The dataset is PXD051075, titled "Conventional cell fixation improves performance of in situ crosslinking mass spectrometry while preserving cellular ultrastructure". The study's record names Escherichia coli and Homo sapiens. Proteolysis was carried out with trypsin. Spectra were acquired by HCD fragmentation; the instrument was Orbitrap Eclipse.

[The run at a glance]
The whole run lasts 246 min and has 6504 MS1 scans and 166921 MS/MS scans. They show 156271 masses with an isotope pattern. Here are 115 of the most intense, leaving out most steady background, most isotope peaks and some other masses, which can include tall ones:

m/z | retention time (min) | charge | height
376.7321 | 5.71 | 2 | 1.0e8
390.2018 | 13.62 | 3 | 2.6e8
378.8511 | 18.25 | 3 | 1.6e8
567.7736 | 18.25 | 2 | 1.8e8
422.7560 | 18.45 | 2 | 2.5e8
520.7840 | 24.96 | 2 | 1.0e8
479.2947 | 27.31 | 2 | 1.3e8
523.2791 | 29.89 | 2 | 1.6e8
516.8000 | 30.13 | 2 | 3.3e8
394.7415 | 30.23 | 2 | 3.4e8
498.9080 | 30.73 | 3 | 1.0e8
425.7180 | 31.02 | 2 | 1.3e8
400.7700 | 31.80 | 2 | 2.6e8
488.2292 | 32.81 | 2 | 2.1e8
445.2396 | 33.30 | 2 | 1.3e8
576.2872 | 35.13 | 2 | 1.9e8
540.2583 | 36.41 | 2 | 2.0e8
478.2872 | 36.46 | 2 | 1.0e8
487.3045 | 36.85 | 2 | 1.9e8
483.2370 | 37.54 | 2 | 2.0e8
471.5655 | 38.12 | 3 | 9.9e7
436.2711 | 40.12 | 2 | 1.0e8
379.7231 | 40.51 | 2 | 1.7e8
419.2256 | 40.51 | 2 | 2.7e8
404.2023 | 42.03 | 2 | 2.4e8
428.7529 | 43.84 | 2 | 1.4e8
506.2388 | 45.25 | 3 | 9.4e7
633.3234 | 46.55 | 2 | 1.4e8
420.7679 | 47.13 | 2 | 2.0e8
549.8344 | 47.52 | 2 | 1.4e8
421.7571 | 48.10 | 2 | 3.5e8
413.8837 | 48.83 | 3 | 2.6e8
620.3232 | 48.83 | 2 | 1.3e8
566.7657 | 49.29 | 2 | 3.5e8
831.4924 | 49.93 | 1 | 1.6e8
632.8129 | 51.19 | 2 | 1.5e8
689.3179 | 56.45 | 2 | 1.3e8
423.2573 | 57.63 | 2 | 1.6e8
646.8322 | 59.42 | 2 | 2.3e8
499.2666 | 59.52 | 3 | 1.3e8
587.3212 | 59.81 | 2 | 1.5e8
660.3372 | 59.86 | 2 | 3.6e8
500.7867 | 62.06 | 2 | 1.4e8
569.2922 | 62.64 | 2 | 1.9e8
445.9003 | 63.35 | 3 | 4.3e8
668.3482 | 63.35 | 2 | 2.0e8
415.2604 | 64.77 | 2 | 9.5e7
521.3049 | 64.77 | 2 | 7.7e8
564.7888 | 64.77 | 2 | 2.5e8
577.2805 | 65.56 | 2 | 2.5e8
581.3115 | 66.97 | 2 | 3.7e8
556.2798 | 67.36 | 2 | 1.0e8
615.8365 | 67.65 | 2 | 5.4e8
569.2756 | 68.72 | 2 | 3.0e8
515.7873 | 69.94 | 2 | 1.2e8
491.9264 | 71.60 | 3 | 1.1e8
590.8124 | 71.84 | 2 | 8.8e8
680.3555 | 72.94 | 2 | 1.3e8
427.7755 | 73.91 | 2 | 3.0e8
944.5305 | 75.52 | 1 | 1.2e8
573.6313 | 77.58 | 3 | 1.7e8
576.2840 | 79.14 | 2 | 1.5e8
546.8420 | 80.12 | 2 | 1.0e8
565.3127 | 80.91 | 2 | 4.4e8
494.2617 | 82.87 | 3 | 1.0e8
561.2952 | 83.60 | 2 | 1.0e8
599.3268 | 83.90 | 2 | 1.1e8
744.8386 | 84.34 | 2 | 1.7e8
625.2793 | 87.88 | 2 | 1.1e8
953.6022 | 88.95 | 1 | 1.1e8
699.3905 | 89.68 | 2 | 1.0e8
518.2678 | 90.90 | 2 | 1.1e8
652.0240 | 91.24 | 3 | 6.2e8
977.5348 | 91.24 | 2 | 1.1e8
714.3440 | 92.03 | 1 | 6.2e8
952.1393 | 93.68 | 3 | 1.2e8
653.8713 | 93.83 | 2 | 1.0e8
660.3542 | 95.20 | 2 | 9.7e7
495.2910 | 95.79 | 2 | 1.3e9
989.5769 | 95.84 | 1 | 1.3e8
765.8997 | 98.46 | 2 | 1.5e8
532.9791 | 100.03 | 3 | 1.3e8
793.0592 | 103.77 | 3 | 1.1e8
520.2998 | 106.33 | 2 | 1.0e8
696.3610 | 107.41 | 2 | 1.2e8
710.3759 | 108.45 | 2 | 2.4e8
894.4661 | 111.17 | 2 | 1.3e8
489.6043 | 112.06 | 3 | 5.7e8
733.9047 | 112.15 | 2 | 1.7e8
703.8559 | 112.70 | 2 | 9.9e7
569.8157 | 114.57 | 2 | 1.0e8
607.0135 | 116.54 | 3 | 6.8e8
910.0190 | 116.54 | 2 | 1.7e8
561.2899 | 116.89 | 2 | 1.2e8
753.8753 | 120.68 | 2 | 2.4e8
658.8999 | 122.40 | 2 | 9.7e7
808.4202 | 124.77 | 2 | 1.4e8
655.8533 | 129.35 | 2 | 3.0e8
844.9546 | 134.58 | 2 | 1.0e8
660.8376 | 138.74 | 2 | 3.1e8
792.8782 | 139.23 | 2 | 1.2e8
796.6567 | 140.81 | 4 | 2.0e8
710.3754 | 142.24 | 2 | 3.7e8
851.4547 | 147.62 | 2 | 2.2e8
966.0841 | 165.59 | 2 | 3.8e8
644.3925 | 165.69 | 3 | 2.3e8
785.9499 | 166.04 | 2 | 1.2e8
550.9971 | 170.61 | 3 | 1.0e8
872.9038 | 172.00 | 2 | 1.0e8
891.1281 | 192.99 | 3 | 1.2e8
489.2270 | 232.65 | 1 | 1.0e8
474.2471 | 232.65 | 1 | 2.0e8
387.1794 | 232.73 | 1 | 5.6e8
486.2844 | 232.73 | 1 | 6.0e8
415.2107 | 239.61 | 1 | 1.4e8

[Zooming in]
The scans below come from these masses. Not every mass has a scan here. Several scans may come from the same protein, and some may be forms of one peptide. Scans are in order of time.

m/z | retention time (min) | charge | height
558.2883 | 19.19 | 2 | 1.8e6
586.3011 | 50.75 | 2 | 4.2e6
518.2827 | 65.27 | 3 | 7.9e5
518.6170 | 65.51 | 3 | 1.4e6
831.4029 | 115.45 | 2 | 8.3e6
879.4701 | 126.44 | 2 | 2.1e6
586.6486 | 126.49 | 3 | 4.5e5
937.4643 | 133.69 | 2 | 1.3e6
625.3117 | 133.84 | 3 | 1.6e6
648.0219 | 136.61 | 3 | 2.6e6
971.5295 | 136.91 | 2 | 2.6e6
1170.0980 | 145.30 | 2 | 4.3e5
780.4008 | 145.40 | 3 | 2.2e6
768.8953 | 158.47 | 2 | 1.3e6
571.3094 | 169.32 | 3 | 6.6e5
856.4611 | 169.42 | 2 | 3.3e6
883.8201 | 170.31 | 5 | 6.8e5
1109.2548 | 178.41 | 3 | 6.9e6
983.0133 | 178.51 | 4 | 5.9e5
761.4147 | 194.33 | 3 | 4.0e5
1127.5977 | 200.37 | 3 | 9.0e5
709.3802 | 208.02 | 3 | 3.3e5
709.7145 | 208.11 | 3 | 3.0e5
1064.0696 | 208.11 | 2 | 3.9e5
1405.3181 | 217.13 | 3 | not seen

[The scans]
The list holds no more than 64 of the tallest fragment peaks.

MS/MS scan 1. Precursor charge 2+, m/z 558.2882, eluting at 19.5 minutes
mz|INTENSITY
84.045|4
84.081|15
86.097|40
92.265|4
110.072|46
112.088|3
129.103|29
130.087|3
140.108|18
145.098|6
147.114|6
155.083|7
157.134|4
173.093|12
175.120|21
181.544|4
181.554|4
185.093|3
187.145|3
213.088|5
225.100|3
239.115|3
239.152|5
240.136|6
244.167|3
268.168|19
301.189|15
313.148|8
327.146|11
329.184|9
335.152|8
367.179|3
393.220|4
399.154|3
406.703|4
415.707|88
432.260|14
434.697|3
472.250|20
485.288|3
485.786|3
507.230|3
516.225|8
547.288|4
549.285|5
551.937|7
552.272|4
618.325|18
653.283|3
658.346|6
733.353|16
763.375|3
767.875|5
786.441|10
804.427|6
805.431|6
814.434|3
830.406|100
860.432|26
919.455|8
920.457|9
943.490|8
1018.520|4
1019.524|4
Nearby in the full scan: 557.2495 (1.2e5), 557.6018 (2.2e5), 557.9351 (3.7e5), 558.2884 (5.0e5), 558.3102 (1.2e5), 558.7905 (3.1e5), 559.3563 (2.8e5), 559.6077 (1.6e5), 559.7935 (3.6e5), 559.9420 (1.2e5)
Candidate: ATLPDADKER
P(correct): 99%
Source protein: Alpha-actinin-1 (ACTN1, P12814)
Fragment ions: imm. E-H2O = 84.045; imm. K-NH3 = 84.081; imm. L/I = 86.097; imm. R-NH3 = 112.088; a(2) = 145.098; b(2)-H2O = 155.083; b(2) = 173.093; y(1) = 175.120; internal PD-CO = 185.093; internal PD = 213.088; b(3)-H2O = 268.168; y(6)²⁺ = 367.179; internal PDAD = 399.154; y(7)-H2O²⁺ = 406.703; y(7)²⁺ = 415.707; y(3) = 432.260; y(8)²⁺ = 472.250; y(4) = 547.288; prec-H2O²⁺ = 549.285; y(5) = 618.325; y(6) = 733.353; y(7) = 830.406; y(8) = 943.490
Further peaks fit a co-eluting peptide: HSQYHVDGSLEKDR [z=3] - b(2) = 225.100; b(4) = 516.225; b(5) = 653.283; y(7) = 804.427; y(8) = 919.455; y(9) = 1018.520

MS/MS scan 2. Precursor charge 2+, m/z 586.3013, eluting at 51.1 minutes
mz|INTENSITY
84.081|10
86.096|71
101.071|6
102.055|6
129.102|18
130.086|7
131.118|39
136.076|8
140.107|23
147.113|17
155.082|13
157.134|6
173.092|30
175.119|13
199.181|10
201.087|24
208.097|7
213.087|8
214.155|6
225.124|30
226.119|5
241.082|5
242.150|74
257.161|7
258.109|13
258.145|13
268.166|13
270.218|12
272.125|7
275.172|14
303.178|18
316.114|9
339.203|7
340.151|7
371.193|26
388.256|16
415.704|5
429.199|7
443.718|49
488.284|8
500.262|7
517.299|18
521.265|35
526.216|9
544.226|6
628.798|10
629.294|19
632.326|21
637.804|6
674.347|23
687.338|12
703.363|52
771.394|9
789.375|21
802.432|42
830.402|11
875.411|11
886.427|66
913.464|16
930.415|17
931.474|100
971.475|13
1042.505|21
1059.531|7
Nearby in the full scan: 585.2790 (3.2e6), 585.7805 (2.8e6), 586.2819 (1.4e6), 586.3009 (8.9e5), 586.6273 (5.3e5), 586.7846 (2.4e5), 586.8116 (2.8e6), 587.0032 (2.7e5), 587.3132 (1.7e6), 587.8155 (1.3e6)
Compared with scan 1, the neutral mass is about 56.03 Da heavier. Recurring here: that scan's b(2) and y(1). Moved by the same mass, divided by the ion's charge: that scan's y(3) to 488.284, y(5) to 674.347, y(6) to 789.375, y(7) to 886.427, y(7)²⁺ to 443.718.
Candidate: ATLPDADK(+56.03)ER
P(correct): 90%
Source protein: Alpha-actinin-1 (ACTN1, P12814)
Fragment ions: imm. L/I = 86.096; imm. E = 102.055; b(2)-H2O = 155.082; b(2) = 173.092; y(1) = 175.119; b(3)-H2O = 268.166; internal ADK(+56.03) = 371.193; internal DK(+56.03)E = 429.199; y(7)²⁺ = 443.718; y(3) = 488.284; y(8)²⁺ = 500.262; y(5) = 674.347; y(6) = 789.375; y(7) = 886.427

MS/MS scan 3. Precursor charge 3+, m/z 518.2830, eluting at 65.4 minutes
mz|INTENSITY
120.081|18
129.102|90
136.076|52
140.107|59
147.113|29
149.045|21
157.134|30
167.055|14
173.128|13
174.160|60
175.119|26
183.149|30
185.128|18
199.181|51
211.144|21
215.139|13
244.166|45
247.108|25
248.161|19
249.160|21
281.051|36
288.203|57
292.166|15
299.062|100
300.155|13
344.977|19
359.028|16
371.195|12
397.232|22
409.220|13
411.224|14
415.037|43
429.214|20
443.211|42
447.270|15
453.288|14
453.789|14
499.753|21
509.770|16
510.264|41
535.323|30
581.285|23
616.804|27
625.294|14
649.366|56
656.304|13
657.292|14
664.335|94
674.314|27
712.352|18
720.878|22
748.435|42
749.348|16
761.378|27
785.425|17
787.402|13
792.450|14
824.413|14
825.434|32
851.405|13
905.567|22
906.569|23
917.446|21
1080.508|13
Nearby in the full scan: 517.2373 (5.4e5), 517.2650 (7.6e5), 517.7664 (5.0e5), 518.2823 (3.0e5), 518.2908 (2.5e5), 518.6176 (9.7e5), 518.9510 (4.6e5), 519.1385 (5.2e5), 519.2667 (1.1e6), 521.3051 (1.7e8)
Candidate: QYEK(+56.03)SIVNYKPK
P(correct): 40%
Other contenders: anything else (prob. 60%)
Source protein: Alpha-actinin-1 (ACTN1, P12814), if the peptide is right
Fragment ions: y(1)-H2O = 129.102; imm. Y = 136.076; y(1) = 147.113; y(2) = 244.166; y(4) = 535.323; y(5) = 649.366; b(5)-H2O = 674.314; y(6) = 748.435; b(6)-H2O = 787.402

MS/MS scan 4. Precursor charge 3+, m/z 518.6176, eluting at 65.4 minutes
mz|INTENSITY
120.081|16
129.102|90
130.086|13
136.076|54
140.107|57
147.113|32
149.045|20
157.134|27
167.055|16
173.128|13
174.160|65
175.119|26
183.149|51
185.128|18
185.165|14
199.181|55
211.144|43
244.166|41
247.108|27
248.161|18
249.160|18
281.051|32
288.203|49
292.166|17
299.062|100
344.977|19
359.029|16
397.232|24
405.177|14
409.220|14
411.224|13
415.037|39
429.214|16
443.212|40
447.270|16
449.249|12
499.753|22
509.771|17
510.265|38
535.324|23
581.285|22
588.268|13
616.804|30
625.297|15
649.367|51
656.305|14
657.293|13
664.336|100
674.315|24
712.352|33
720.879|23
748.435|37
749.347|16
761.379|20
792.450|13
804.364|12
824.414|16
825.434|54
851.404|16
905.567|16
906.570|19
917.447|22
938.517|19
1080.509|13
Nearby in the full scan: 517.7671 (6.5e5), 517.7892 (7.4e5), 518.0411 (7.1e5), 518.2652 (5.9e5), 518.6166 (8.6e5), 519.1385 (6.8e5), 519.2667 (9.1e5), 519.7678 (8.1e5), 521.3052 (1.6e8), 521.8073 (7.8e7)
Candidate: QYEK(+56.03)SIVNYKPK selected as M+1
P(correct): 40%
Other contenders: anything else (prob. 60%)
Source protein: Alpha-actinin-1 (ACTN1, P12814), if the peptide is right
Fragment ions: y(1)-H2O = 129.102; y(1)-NH3 = 130.086; imm. Y = 136.076; y(1) = 147.113; y(2) = 244.166; y(4) = 535.324; b(4)-NH3 = 588.268; y(5) = 649.367; b(5)-H2O = 674.315; y(6) = 748.435

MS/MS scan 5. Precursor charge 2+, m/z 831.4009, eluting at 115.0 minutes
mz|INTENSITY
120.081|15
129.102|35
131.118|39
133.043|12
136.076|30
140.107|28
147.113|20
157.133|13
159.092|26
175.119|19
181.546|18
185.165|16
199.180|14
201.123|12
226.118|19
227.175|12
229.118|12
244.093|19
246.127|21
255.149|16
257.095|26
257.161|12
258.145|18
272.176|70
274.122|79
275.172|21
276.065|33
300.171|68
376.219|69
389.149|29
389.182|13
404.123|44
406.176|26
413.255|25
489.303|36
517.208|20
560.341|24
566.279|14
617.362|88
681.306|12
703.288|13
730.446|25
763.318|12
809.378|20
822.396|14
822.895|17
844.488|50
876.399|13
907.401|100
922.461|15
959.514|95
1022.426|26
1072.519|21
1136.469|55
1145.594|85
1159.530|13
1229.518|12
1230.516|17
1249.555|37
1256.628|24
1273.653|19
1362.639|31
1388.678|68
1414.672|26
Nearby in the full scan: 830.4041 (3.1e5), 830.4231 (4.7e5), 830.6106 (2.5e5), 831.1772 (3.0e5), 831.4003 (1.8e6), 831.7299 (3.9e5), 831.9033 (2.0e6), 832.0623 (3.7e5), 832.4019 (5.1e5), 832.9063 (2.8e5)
Candidate: IC(+57.02)DQWDNLGALTQK
P(correct): 99%
Source protein: Alpha-actinin-1 (ACTN1, P12814)
Fragment ions: y(1)-H2O = 129.102; imm. C(cam) = 133.043; y(1) = 147.113; imm. W = 159.092; internal DQ = 244.093; a(2) = 246.127; y(2)-H2O = 257.161; y(2)-NH3 = 258.145; b(2) = 274.122; y(2) = 275.172; internal C(+57.02)D = 276.065; y(3) = 376.219; b(3) = 389.149; internal C(+57.02)DQ = 404.123; y(4) = 489.303; b(4) = 517.208; y(5) = 560.341; y(6) = 617.362; b(5) = 703.288; y(7) = 730.446; prec-H2O²⁺ = 822.396; prec-NH3²⁺ = 822.895; y(8) = 844.488; y(9) = 959.514; y(10) = 1145.594; y(11)-NH3 = 1256.628; y(11) = 1273.653; y(12) = 1388.678
Further peaks fit a co-eluting peptide: WLLLNDPEDTSSGSK [z=2] - b(2) = 300.171; b(3) = 413.255; y(6) = 566.279; y(7) = 681.306; y(9) = 907.401; y(10) = 1022.426; y(11) = 1136.469; y(12) = 1249.555; y(13) = 1362.639

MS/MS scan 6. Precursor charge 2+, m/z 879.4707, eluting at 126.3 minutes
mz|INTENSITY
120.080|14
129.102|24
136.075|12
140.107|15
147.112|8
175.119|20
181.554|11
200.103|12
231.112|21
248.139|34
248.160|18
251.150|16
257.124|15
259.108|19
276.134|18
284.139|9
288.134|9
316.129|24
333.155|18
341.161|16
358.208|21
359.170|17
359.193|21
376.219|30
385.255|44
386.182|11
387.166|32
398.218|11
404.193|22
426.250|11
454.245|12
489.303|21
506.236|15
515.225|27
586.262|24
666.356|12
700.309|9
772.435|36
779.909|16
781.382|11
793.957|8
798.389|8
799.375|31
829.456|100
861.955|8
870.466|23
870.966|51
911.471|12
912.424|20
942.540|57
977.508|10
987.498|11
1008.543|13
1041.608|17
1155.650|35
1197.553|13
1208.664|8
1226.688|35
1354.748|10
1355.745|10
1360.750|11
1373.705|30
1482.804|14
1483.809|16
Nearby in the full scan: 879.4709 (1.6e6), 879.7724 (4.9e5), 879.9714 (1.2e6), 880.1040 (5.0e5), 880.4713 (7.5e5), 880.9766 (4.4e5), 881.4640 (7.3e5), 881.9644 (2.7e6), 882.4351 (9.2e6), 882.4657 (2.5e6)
Candidate: QFGAQANVIGPWIQTK
P(correct): 99%
Source protein: Alpha-actinin-1 (ACTN1, P12814)
Fragment ions: imm. F = 120.080; y(1)-H2O = 129.102; y(1) = 147.112; internal AQ = 200.103; a(2) = 248.139; y(2) = 248.160; internal GAQ = 257.124; b(2)-NH3 = 259.108; b(2) = 276.134; internal PW = 284.139; b(3)-NH3 = 316.129; b(3) = 333.155; internal GPW = 341.161; y(3)-H2O = 358.208; y(3)-NH3 = 359.193; y(3) = 376.219; b(4)-H2O = 386.182; b(4)-NH3 = 387.166; b(4) = 404.193; internal IGPW = 454.245; y(4) = 489.303; b(5)-NH3 = 515.225; b(6)-NH3 = 586.262; b(7)-NH3 = 700.309; y(6) = 772.435; b(8)-H2O = 798.389; b(8)-NH3 = 799.375; y(7) = 829.456; prec-H2O²⁺ = 870.466; b(9)-H2O = 911.471; y(8) = 942.540; y(9) = 1041.608; y(10) = 1155.650; y(11) = 1226.688; y(12) = 1354.748; y(12) iso1 = 1355.745; y(14) = 1482.804; y(14) iso1 = 1483.809

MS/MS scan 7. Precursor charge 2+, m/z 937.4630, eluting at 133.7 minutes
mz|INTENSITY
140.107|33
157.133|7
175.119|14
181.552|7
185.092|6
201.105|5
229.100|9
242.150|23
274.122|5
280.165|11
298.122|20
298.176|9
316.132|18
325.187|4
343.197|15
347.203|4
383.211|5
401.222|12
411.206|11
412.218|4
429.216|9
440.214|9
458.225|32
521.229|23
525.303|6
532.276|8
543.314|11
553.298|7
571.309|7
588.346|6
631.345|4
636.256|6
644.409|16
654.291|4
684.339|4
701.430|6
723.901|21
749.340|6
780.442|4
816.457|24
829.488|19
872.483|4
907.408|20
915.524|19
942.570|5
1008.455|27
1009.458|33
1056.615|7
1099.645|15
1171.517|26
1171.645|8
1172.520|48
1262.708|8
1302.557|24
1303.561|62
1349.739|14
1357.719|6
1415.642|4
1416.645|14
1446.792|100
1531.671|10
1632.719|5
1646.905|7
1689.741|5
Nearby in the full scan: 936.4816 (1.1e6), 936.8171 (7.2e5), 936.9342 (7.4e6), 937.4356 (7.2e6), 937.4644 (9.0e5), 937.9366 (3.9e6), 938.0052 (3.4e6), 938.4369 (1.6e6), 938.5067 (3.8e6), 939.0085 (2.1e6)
Candidate: IC(+57.02)DQWDNLGALTQK(+56.03)R
P(correct): 40%
Other contenders: anything else (prob. 60%)
Source protein: Alpha-actinin-1 (ACTN1, P12814), if the peptide is right
Fragment ions: y(1) = 175.119; b(2) = 274.122; y(4) = 588.346; y(5) = 701.430; y(7) = 829.488; y(8) = 942.570; y(9) = 1056.615; y(10) = 1171.645; y(11) = 1357.719

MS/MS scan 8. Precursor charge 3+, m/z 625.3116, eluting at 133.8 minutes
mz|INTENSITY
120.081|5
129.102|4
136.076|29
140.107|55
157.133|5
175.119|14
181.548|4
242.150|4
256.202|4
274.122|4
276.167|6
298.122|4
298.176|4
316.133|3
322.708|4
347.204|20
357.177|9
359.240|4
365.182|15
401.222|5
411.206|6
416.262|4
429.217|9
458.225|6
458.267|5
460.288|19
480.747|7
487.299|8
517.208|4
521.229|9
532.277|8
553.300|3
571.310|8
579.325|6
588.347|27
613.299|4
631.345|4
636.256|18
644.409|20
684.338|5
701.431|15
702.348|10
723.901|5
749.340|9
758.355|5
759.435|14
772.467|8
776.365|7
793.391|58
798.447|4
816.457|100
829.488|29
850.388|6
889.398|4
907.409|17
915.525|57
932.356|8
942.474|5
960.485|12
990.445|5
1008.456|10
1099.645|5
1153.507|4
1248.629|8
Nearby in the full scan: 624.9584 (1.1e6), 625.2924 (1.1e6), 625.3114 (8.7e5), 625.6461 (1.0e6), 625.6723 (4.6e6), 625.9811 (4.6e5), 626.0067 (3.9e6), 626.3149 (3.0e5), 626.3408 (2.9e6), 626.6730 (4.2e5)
Against scan 5, this peptide measures about 212.13 Da heavier. Recurring here: scan 5's b(2) and b(4). Moved by the same mass: that scan's y(1) to 359.240 (y(2) here), y(2) to 487.299 (y(3) here), y(3) to 588.347 (y(4) here), y(4) to 701.431 (y(5) here), y(5) to 772.467 (y(6) here).
Candidate: IC(+57.02)DQWDNLGALTQK(+56.03)R
P(correct): 90%
Source protein: Alpha-actinin-1 (ACTN1, P12814)
Fragment ions: y(1) = 175.119; b(2) = 274.122; y(2) = 359.240; y(3) = 487.299; b(4) = 517.208; y(4) = 588.347; y(5) = 701.431; y(6) = 772.467; y(7) = 829.488; b(7) = 932.356

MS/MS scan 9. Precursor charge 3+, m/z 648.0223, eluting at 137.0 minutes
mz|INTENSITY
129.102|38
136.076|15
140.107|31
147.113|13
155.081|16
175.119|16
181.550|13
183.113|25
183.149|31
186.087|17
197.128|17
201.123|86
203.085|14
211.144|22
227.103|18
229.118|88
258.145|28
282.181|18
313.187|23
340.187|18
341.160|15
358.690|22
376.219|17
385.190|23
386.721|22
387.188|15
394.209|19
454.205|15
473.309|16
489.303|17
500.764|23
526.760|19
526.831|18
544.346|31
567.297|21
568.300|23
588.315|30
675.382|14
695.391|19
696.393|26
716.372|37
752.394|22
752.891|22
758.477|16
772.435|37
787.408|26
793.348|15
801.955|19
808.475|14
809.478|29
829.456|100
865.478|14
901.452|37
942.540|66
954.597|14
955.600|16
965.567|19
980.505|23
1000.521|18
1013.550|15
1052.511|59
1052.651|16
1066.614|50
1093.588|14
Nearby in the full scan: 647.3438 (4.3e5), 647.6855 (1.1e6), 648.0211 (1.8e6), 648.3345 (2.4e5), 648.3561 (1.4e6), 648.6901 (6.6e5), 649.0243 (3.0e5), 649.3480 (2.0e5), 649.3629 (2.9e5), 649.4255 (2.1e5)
Candidate: K(+56.03)QFGAQANVIGPWIQTK
P(correct): 45%
Other contenders: (+56.03)-KQFGAQANVIGPWIQTK (prob. 30%); anything else (prob. 25%)
These differ only in where the modification sits.
Source protein: Alpha-actinin-1 (ACTN1, P12814), if the peptide is right
Fragment ions (top candidate): y(1)-H2O = 129.102; y(1) = 147.113; b(2) = 313.187; internal GPW = 341.160; b(6)²⁺ = 358.690; y(3) = 376.219; y(6)²⁺ = 386.721; b(7)²⁺ = 394.209; y(4) = 489.303; b(9)²⁺ = 500.764; b(5) = 588.315; y(5) = 675.382; b(6) = 716.372; y(6) = 772.435; b(7) = 787.408; y(7) = 829.456; b(8) = 901.452; y(8) = 942.540; b(9) = 1000.521

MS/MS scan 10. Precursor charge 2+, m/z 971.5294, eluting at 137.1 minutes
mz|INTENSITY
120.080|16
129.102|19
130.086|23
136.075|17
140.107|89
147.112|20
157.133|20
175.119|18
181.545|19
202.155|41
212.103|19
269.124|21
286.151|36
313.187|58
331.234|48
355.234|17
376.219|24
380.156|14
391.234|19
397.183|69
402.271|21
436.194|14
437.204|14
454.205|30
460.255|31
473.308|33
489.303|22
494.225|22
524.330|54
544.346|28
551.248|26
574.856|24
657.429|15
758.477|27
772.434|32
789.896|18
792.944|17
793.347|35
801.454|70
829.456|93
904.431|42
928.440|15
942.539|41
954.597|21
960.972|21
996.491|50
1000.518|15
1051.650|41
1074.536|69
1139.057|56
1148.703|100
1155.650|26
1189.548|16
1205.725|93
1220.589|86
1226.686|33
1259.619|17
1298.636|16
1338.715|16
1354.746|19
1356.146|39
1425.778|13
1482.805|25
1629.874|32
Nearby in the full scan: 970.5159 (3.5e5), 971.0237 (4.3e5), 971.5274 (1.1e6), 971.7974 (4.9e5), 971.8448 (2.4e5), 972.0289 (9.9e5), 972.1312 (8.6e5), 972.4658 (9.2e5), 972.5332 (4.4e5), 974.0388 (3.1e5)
Against scan 6, this peptide measures about 184.12 Da heavier. Recurring here: scan 6's y(4), y(6), y(7), y(8), y(10), y(11), y(12) and y(14). Moved by the same mass: that scan's b(2) to 460.255 (b(3) here).
Candidate: K(+56.03)QFGAQANVIGPWIQTK
P(correct): 90%
Source protein: Alpha-actinin-1 (ACTN1, P12814)
Fragment ions: imm. F = 120.080; y(1)-H2O = 129.102; y(1)-NH3 = 130.086; y(1) = 147.112; a(1) = 157.133; b(2) = 313.187; y(3) = 376.219; b(3) = 460.255; y(4) = 489.303; y(6) = 772.434; y(7) = 829.456; y(8) = 942.539; b(9) = 1000.518; y(10) = 1155.650; y(11) = 1226.686; y(12) = 1354.746; y(13) = 1425.778; y(14) = 1482.805; y(15) = 1629.874

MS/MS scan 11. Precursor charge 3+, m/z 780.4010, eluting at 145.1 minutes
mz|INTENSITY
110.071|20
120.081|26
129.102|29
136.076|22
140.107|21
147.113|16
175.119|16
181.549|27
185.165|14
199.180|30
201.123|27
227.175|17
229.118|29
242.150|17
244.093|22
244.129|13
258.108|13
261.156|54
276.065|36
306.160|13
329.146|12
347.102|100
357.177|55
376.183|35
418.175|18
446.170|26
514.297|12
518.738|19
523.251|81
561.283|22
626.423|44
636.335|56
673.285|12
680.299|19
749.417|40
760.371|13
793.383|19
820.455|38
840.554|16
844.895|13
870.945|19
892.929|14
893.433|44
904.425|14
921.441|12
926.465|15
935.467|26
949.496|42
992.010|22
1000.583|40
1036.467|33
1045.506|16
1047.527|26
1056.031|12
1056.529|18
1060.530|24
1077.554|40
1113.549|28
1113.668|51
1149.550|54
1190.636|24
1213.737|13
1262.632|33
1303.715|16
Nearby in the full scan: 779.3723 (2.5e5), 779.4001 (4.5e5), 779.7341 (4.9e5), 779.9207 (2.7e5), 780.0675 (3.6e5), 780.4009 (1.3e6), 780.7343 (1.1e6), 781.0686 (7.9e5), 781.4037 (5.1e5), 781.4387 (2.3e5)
Candidate: IDQLEGDHQLIQEALIFDNK
P(correct): 99%
Source protein: Alpha-actinin-1 (ACTN1, P12814)
Fragment ions: imm. H = 110.071; imm. F = 120.081; y(1)-H2O = 129.102; y(1) = 147.113; internal LI-CO = 199.180; a(2) = 201.123; internal LI = 227.175; b(2) = 229.118; internal QL = 242.150; internal DQ = 244.093; y(2)-NH3 = 244.129; internal QE = 258.108; y(2) = 261.156; internal QEA = 329.146; b(3) = 357.177; y(3) = 376.183; b(9)²⁺ = 518.738; y(4) = 523.251; y(5) = 636.335; y(6) = 749.417; b(13)²⁺ = 760.371; y(7) = 820.455; y(15)²⁺ = 870.945; y(16)-H2O²⁺ = 926.465; y(16)²⁺ = 935.467; y(8) = 949.496; y(17)²⁺ = 992.010; b(9) = 1036.467; y(18)-NH3²⁺ = 1047.527; y(18)²⁺ = 1056.031; y(18)²⁺ iso1 = 1056.529; y(9)-NH3 = 1060.530; y(9) = 1077.554; y(19)²⁺ = 1113.549; b(10) = 1149.550; y(10) = 1190.636; b(11) = 1262.632; y(11) = 1303.715

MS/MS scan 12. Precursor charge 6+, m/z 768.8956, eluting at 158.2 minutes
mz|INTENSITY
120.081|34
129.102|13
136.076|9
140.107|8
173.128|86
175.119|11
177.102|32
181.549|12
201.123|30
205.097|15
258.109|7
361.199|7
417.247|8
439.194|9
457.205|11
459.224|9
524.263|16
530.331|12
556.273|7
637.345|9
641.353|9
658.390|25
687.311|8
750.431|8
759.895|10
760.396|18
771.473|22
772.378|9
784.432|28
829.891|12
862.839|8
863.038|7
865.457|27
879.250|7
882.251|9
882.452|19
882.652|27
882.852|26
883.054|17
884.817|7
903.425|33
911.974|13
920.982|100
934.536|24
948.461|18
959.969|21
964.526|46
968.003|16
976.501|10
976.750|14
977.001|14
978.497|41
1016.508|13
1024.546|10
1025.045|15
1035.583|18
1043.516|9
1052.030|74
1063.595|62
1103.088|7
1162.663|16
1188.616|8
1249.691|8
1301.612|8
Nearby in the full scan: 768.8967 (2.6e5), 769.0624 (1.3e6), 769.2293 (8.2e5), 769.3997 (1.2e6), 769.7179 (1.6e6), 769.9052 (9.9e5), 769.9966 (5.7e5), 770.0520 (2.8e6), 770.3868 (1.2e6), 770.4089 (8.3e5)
Candidate: SIVNYKPK(+56.03)IDQLEGDHQLIQEALIFDNKHTNYTMEHIR selected as M+1
P(correct): 20%
Other contenders: SIVNYK(+56.03)PKIDQLEGDHQLIQEALIFDNKHTNYTMEHIR selected as M+1 (prob. 15%); anything else (prob. 65%)
These differ only in where the modification sits.
Source protein: Alpha-actinin-1 (ACTN1, P12814), if the peptide is right
Fragment ions (top candidate): imm. F = 120.081; imm. Y = 136.076; a(2) = 173.128; y(1) = 175.119; b(2) = 201.123; y(12)²⁺ = 772.378; b(7)-H2O = 784.432; y(13)²⁺ = 829.891; y(14)²⁺ = 903.425; y(15)²⁺ = 959.969; y(16)²⁺ = 1016.508; y(17)-NH3²⁺ = 1043.516; y(17)²⁺ = 1052.030; y(10) = 1301.612

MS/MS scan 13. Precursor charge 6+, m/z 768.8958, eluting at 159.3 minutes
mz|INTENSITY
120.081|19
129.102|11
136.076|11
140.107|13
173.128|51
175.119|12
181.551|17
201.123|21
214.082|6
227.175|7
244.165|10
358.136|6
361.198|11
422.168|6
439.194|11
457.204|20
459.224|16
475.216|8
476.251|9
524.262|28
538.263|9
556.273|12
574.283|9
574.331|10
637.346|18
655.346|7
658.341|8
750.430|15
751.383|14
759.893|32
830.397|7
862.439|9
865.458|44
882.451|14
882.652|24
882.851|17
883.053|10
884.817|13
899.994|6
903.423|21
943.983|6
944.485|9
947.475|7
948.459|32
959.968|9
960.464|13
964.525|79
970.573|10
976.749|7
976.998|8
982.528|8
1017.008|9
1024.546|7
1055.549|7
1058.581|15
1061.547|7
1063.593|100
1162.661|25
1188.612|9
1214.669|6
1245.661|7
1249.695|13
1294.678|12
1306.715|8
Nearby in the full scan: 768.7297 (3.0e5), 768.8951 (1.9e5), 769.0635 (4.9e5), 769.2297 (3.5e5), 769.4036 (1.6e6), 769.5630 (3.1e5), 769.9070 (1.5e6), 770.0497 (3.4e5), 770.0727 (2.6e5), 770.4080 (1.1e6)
Candidate: SIVNYKPK(+56.03)IDQLEGDHQLIQEALIFDNKHTNYTMEHIR selected as M+1
P(correct): 20%
Other contenders: SIVNYK(+56.03)PKIDQLEGDHQLIQEALIFDNKHTNYTMEHIR selected as M+1 (prob. 20%); anything else (prob. 60%)
These differ only in where the modification sits.
Source protein: Alpha-actinin-1 (ACTN1, P12814), if the peptide is right
Fragment ions (top candidate): imm. F = 120.081; imm. Y = 136.076; a(2) = 173.128; y(1) = 175.119; b(2) = 201.123; y(14)²⁺ = 903.423; b(16)²⁺ = 947.475; y(15)²⁺ = 959.968; y(15)²⁺ iso1 = 960.464; b(20)²⁺ = 1188.612; b(10) = 1214.669

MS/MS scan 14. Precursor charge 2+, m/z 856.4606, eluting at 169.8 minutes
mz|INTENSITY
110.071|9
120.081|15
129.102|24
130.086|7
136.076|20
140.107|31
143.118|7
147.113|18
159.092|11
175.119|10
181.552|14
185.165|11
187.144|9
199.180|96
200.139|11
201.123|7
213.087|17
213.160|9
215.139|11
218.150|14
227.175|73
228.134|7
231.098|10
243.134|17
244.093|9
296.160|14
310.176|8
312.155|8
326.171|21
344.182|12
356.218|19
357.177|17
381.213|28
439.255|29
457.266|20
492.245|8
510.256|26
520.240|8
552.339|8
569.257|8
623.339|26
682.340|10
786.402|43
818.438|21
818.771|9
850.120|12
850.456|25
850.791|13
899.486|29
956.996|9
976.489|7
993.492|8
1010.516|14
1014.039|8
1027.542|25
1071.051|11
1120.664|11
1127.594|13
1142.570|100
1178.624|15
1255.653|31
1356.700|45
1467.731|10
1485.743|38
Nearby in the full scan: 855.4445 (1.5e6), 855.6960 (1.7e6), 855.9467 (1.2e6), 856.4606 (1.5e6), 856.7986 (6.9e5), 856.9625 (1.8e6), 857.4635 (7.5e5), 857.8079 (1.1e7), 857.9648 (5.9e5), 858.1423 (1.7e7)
Candidate: LLETIDQLYLEYAK
P(correct): 99%
Source protein: Alpha-actinin-1 (ACTN1, P12814)
Fragment ions: y(1)-H2O = 129.102; y(1)-NH3 = 130.086; imm. Y = 136.076; y(1) = 147.113; internal TI-CO = 187.144; a(2) = 199.180; y(2)-H2O = 200.139; y(2)-NH3 = 201.123; internal ET-H2O = 213.087; internal TI = 215.139; y(2) = 218.150; b(2) = 227.175; internal ET = 231.098; internal LE = 243.134; internal DQ = 244.093; internal LET-H2O = 326.171; internal LET = 344.182; b(3) = 356.218; internal IDQ = 357.177; y(3) = 381.213; b(4)-H2O = 439.255; b(4) = 457.266; y(4)-H2O = 492.245; y(4) = 510.256; internal DQLY = 520.240; b(5)-H2O = 552.339; internal YLEY = 569.257; y(5) = 623.339; y(6) = 786.402; y(7) = 899.486; y(8)-NH3 = 1010.516; y(8) = 1027.542; y(9) = 1142.570; y(10) = 1255.653; y(11) = 1356.700; y(12)-H2O = 1467.731; y(12) = 1485.743

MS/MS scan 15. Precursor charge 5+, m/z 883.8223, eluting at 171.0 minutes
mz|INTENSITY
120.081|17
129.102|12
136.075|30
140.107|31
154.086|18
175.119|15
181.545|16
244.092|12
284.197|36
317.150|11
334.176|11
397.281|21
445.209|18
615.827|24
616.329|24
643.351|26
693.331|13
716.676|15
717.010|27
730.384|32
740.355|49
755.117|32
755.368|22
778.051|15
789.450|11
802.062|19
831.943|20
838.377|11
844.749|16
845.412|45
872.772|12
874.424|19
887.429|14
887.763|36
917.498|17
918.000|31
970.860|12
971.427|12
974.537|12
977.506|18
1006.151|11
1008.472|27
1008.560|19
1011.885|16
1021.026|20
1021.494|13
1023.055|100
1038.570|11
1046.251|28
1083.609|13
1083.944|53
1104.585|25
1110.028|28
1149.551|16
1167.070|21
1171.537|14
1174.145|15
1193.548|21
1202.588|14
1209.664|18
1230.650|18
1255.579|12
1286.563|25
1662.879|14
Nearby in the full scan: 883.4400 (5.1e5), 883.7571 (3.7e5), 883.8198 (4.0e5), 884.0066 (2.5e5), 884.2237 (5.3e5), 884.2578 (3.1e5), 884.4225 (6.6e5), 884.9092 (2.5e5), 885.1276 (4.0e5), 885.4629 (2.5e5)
Candidate: HEAFESDLAAHQDRVEQIAAIAQELNELDYYDSPSVNAR
P(correct): 90%
Source protein: Alpha-actinin-1 (ACTN1, P12814)
Fragment ions: imm. F = 120.081; imm. Y = 136.075; y(1) = 175.119; y(6) = 643.351; b(19)³⁺ = 716.676; b(19)³⁺ iso1 = 717.010; y(7) = 730.384; b(20)³⁺ = 740.355; b(21)³⁺ = 778.051; y(8) = 845.412; b(24)³⁺ = 887.429; b(24)³⁺ iso1 = 887.763; b(27)³⁺ = 1006.151; y(9) = 1008.472; b(20)²⁺ = 1110.028; y(10) = 1171.537; y(11) = 1286.563

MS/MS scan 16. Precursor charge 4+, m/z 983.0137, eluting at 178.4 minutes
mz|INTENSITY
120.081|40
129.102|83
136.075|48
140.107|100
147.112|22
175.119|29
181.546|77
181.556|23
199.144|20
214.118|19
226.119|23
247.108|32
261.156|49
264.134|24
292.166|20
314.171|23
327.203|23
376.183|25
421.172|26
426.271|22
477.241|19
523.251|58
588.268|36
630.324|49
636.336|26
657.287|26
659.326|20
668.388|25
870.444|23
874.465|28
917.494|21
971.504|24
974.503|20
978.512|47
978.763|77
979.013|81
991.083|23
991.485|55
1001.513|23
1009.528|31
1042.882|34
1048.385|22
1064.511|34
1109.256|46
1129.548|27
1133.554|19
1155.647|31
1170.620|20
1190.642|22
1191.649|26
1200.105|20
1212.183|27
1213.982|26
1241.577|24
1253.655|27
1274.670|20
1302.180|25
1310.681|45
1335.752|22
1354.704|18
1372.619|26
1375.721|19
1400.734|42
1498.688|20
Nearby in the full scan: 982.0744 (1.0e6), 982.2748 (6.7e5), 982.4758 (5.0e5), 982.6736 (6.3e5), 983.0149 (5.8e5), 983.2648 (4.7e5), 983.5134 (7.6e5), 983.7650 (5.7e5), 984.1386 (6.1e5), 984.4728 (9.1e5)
Candidate: QYEK(+56.03)SIVNYKPK(+56.03)IDQLEGDHQLIQEALIFDNK
P(correct): 35%
Other contenders: anything else (prob. 65%)
Source protein: Alpha-actinin-1 (ACTN1, P12814), if the peptide is right
Fragment ions: imm. F = 120.081; y(1)-H2O = 129.102; imm. Y = 136.075; y(1) = 147.112; y(2) = 261.156; a(2) = 264.134; internal EAL = 314.171; internal IVN = 327.203; y(3) = 376.183; b(3) = 421.172; y(4) = 523.251; b(4)-NH3 = 588.268; y(5) = 636.336; prec-H2O⁴⁺ = 978.512; prec-NH3⁴⁺ = 978.763; prec-NH3⁴⁺ iso1 = 979.013; y(10) = 1190.642; y(10) iso1 = 1191.649; y(21)-NH3²⁺ = 1253.655; y(22)-NH3²⁺ = 1302.180; y(22)²⁺ = 1310.681

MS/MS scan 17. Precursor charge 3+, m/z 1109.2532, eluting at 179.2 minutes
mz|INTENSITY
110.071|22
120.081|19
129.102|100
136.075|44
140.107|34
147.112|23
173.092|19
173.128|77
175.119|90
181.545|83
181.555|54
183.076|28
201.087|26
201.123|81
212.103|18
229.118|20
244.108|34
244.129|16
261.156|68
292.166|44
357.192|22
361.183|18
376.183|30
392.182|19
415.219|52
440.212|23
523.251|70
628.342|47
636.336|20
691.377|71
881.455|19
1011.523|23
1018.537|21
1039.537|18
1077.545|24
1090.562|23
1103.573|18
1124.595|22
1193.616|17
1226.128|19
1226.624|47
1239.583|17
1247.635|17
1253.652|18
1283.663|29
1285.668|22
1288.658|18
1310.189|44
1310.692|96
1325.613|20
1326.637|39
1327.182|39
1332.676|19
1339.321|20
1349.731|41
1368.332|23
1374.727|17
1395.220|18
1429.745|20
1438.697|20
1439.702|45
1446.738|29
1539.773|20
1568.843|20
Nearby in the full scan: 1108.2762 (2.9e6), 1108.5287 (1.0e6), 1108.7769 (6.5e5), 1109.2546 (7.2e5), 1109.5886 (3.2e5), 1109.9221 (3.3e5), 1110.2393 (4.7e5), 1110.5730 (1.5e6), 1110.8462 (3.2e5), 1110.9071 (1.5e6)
Candidate: SIVDYKPNLDLLEQQHQLIQEALIFDNK selected as M+1
P(correct): 85%
Other contenders: SIVNYKPK(+56.03)IDQLEGDHQLIQEALIFDNK selected as M+1 (prob. 5%)
More than one peptide fits the precursor and some of the fragments.
Source protein: Alpha-actinin-4 (ACTN4, O43707)
Fragment ions (top candidate): imm. H = 110.071; imm. F = 120.081; y(1)-H2O = 129.102; imm. Y = 136.075; y(1) = 147.112; a(2) = 173.128; b(2) = 201.123; y(2)-NH3 = 244.129; y(2) = 261.156; y(3) = 376.183; b(4) = 415.219; internal PNLD = 440.212; y(4) = 523.251; y(5) = 636.336; b(17)²⁺ = 1011.523; y(9) = 1077.545; b(19)²⁺ = 1124.595; b(22)²⁺ = 1288.658; y(22)²⁺ = 1310.189; y(22)²⁺ iso1 = 1310.692; y(13) = 1568.843

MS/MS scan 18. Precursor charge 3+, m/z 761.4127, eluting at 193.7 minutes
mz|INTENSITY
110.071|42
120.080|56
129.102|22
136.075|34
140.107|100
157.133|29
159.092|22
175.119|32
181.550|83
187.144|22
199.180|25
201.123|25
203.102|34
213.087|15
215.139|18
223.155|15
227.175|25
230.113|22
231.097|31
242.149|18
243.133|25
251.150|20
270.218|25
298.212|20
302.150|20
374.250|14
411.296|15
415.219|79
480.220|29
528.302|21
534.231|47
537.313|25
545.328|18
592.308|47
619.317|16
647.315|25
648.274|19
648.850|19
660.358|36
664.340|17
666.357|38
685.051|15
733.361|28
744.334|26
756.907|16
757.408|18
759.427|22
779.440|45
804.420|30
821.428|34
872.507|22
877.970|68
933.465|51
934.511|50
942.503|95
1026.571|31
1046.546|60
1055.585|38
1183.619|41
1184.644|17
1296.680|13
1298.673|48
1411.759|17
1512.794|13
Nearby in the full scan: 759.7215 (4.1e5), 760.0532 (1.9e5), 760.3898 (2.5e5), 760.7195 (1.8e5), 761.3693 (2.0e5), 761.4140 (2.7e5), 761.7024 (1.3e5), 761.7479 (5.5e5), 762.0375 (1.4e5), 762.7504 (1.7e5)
Candidate: TEK(+56.03)LLETIDQLYLEYAKR
P(correct): 90%
Source protein: Alpha-actinin-1 (ACTN1, P12814)
Fragment ions: imm. Y = 136.075; y(1) = 175.119; a(2) = 203.102; b(2)-H2O = 213.087; b(2) = 231.097; y(3) = 374.250; internal K(+56.03)LL = 411.296; b(3) = 415.219; b(4) = 528.302; y(4) = 537.313; y(5) = 666.357; y(12)²⁺ = 756.907; y(12)²⁺ iso1 = 757.408; y(6) = 779.440; y(13)²⁺ = 821.428; y(14)²⁺ = 877.970; y(15)²⁺ = 934.511; y(7) = 942.503; y(16)²⁺ = 1026.571; y(8) = 1055.585; y(10) = 1298.673; y(11) = 1411.759; y(12) = 1512.794

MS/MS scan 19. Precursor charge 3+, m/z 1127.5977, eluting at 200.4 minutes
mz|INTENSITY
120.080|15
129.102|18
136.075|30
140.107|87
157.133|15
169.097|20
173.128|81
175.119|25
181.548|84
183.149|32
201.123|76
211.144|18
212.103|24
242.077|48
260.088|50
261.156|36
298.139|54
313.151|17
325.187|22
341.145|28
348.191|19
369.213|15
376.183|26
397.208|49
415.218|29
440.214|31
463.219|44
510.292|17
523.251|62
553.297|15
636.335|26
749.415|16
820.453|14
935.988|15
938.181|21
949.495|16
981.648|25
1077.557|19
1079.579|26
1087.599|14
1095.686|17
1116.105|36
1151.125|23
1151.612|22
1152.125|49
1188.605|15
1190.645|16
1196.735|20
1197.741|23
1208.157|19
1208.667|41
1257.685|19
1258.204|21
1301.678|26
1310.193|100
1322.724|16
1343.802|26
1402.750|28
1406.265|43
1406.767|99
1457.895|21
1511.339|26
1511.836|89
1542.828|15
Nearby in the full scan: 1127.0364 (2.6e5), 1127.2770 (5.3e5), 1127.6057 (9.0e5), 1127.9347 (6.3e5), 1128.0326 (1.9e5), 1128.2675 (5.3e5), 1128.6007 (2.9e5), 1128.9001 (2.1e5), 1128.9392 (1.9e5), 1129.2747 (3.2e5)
Candidate: SIVNYK(+56.03)PK(+56.03)IDQLEGDHQLIQEALIFDNK
P(correct): 40%
Other contenders: anything else (prob. 60%)
Source protein: Alpha-actinin-1 (ACTN1, P12814), if the peptide is right
Fragment ions: imm. F = 120.080; y(1)-H2O = 129.102; imm. Y = 136.075; a(2) = 173.128; b(2) = 201.123; y(2) = 261.156; y(3) = 376.183; b(4)-NH3 = 397.208; internal PK(+56.03)ID = 510.292; y(4) = 523.251; y(5) = 636.335; y(6) = 749.415; y(7) = 820.453; y(8) = 949.495; y(9) = 1077.557; y(10) = 1190.645; y(22)-H2O²⁺ = 1301.678; y(23)²⁺ = 1402.750; b(12) = 1511.836

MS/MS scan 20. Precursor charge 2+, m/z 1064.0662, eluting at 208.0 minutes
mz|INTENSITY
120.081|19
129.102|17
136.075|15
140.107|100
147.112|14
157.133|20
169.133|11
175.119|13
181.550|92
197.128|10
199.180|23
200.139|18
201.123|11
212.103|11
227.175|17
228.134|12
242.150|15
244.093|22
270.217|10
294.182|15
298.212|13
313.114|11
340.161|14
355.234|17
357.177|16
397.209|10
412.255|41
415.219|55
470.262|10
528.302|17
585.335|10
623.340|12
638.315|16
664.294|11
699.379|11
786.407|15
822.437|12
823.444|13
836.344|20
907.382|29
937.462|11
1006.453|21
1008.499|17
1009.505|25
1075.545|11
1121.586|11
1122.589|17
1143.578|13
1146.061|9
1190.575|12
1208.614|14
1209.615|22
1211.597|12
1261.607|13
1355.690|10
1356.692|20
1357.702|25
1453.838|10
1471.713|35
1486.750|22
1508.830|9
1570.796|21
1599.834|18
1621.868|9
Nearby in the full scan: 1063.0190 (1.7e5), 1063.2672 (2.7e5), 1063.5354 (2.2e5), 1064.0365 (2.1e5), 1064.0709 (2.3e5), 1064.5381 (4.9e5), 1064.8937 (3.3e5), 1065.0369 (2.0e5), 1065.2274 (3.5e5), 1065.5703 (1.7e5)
Candidate: TEK(+56.03)LLETIDQLYLEYAK selected as M+1
P(correct): 25%
Other contenders: TEK(+56.03)LLETIDQ(+0.98)LYLEYAK (prob. 15%); anything else (prob. 60%)
Deamidation and a 13C precursor both add about 1 Da.
Source protein: Alpha-actinin-1 (ACTN1, P12814), if the peptide is right
Fragment ions (top candidate): y(1)-H2O = 129.102; imm. Y = 136.075; y(1) = 147.112; y(2)-H2O = 200.139; y(2)-NH3 = 201.123; b(3)-H2O = 397.209; b(3) = 415.219; b(4) = 528.302; y(5) = 623.340; y(6) = 786.407; y(11) = 1356.692; y(11) iso1 = 1357.702

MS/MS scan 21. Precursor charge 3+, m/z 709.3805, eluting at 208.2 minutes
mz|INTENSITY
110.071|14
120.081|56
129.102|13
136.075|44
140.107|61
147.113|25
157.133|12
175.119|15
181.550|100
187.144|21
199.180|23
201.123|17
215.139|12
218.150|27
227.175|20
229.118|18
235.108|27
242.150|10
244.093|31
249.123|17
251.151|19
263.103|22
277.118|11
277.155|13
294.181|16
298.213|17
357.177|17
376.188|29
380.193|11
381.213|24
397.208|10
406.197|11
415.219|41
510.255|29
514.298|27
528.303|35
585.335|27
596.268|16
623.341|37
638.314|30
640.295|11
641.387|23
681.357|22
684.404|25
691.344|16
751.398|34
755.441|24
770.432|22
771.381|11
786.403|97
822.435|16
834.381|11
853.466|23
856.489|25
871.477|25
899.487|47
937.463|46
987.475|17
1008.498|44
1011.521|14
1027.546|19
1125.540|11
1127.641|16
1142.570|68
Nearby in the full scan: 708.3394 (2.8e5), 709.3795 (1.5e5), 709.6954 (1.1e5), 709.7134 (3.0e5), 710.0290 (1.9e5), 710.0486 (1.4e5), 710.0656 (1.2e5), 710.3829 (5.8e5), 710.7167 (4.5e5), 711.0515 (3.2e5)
Compared with scan 18, this peptide measures about 156.10 Da lighter. Recurring here: that scan's b(3) and b(4). Moved by the same mass: scan 18's y(3) to 218.150 (y(2) here), y(4) to 381.213 (y(3) here), y(5) to 510.255 (y(4) here), y(6) to 623.341 (y(5) here), y(7) to 786.403 (y(6) here).
Candidate: TEK(+56.03)LLETIDQLYLEYAK
P(correct): 90%
Source protein: Alpha-actinin-1 (ACTN1, P12814)
Fragment ions: y(1)-H2O = 129.102; imm. Y = 136.075; y(1) = 147.113; y(2)-NH3 = 201.123; y(2) = 218.150; internal IDQ = 357.177; y(3) = 381.213; b(3)-H2O = 397.208; internal YLE = 406.197; b(3) = 415.219; y(4) = 510.255; b(4) = 528.303; y(5) = 623.341; b(5) = 641.387; b(6) = 770.432; y(6) = 786.403; b(7)-H2O = 853.466; b(7) = 871.477; y(7) = 899.487; y(8) = 1027.546; y(9)-NH3 = 1125.540; y(9) = 1142.570

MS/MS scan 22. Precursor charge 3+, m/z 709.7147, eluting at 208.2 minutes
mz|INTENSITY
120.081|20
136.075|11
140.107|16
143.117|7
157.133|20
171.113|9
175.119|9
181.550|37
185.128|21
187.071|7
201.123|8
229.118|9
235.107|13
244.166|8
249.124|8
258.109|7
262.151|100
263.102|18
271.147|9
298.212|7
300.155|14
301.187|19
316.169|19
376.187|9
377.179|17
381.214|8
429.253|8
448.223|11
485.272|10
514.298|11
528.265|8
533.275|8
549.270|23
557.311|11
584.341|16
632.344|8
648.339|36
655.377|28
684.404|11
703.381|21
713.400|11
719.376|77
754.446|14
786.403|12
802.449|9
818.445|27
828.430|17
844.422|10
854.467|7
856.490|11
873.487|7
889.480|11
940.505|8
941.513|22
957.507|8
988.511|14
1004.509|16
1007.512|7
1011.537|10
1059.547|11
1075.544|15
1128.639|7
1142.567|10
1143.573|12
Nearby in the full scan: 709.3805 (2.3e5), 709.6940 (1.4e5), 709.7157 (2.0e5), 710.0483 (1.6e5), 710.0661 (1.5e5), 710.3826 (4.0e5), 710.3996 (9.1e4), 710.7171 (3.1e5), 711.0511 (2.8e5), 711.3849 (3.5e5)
Candidate: TEK(+56.03)LLETIDQLYLEYAK selected as M+1
P(correct): 30%
Other contenders: anything else (prob. 70%)
Source protein: Alpha-actinin-1 (ACTN1, P12814), if the peptide is right
Fragment ions: imm. Y = 136.075; y(2)-NH3 = 201.123; y(3) = 381.214; prec-H2O³⁺ = 703.381; y(6) = 786.403; b(7)-NH3 = 854.467; y(9) = 1142.567; y(9) iso1 = 1143.573

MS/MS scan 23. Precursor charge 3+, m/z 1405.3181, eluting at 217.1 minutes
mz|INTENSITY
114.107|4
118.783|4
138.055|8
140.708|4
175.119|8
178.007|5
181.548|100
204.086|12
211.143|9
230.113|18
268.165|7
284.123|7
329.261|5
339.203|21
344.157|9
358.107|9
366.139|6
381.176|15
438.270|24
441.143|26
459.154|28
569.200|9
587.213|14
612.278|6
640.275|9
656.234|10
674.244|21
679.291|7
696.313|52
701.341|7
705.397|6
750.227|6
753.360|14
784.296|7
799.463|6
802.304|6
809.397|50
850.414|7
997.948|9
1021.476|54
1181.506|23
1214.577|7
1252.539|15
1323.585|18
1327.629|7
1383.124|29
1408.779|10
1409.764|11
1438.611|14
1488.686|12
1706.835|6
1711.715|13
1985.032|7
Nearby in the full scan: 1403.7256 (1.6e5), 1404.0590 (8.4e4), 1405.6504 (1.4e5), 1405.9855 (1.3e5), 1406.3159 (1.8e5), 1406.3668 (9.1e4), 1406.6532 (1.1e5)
Candidate: C(+39.99)DVTQSQPLGAVPLPPADC(+57.02)VLSTLC(+57.02)LDAAC(+57.02)PDLPTYC(+57.02)R
P(correct): 40%
Other contenders: anything else (prob. 60%)
Source protein: Nicotinamide N-methyltransferase (NNMT, P40261), if the peptide is right
Fragment ions: y(1) = 175.119; internal PL = 211.143; internal TQ = 230.113; internal PLG = 268.165; internal PAD = 284.123; internal QPL = 339.203; internal QSQ = 344.157; b(3) = 358.107; internal PPAD = 381.176; internal PLGAV = 438.270; b(4)-H2O = 441.143; b(4) = 459.154; b(5)-H2O = 569.200; b(5) = 587.213; internal PPADC(+57.02)V = 640.275; b(6)-H2O = 656.234; b(6) = 674.244; y(5)-NH3 = 679.291; y(5) = 696.313; b(7)-H2O = 784.296; b(7) = 802.304; y(6) = 809.397; y(17)-H2O²⁺ = 997.948; y(8) = 1021.476; y(9) = 1181.506; y(10) = 1252.539; y(11) = 1323.585; y(24)²⁺ = 1383.124; y(12) = 1438.611; y(31)²⁺ = 1706.835; y(14) = 1711.715

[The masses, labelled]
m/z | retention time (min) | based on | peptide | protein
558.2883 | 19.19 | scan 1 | ATLPDADKER | ACTN1
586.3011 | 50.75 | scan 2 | ATLPDADK(+56.03)ER | ACTN1
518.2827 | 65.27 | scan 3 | QYEK(+56.03)SIVNYKPK (only a guess) | ACTN1, if the peptide is right
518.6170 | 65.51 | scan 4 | QYEK(+56.03)SIVNYKPK selected as M+1 (only a guess) | ACTN1, if the peptide is right
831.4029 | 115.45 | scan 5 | IC(+57.02)DQWDNLGALTQK | ACTN1
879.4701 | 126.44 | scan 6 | QFGAQANVIGPWIQTK | ACTN1
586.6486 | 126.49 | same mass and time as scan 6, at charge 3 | QFGAQANVIGPWIQTK | ACTN1
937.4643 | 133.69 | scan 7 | IC(+57.02)DQWDNLGALTQK(+56.03)R (only a guess) | ACTN1, if the peptide is right
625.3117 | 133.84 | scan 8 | IC(+57.02)DQWDNLGALTQK(+56.03)R | ACTN1
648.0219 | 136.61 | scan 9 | K(+56.03)QFGAQANVIGPWIQTK (only a guess) | ACTN1, if the peptide is right
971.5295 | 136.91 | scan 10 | K(+56.03)QFGAQANVIGPWIQTK | ACTN1
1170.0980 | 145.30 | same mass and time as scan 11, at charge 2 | IDQLEGDHQLIQEALIFDNK | ACTN1
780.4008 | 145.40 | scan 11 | IDQLEGDHQLIQEALIFDNK | ACTN1
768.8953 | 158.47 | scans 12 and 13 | SIVNYKPK(+56.03)IDQLEGDHQLIQEALIFDNKHTNYTMEHIR selected as M+1 (only a guess) | ACTN1, if the peptide is right
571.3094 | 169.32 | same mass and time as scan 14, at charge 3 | LLETIDQLYLEYAK | ACTN1
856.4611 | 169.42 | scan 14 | LLETIDQLYLEYAK | ACTN1
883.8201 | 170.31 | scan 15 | HEAFESDLAAHQDRVEQIAAIAQELNELDYYDSPSVNAR | ACTN1
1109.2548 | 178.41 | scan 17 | SIVDYKPNLDLLEQQHQLIQEALIFDNK selected as M+1 | ACTN4
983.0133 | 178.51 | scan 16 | QYEK(+56.03)SIVNYKPK(+56.03)IDQLEGDHQLIQEALIFDNK (only a guess) | ACTN1, if the peptide is right
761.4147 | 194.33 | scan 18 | TEK(+56.03)LLETIDQLYLEYAKR | ACTN1
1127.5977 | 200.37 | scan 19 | SIVNYK(+56.03)PK(+56.03)IDQLEGDHQLIQEALIFDNK (only a guess) | ACTN1, if the peptide is right
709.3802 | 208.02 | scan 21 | TEK(+56.03)LLETIDQLYLEYAK | ACTN1
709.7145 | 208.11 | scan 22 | TEK(+56.03)LLETIDQLYLEYAK selected as M+1 (only a guess) | ACTN1, if the peptide is right
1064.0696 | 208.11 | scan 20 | TEK(+56.03)LLETIDQLYLEYAK selected as M+1 (only a guess) | ACTN1, if the peptide is right
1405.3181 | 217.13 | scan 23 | C(+39.99)DVTQSQPLGAVPLPPADC(+57.02)VLSTLC(+57.02)LDAAC(+57.02)PDLPTYC(+57.02)R (only a guess) | NNMT, if the peptide is right

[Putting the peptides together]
- Scans 1, 2, 5, 6, 8, 10, 11, 14, 15, 18 and 21: 10 peptides of Alpha-actinin-1 (ACTN1, P12814). These scans cover residues 437-475, 479-493, 500-517, 556-565, 633-649 and 685-704 of its 892 residues. Scans 3, 4, 7, 9, 12, 13, 16, 19, 20 and 22 may belong here too.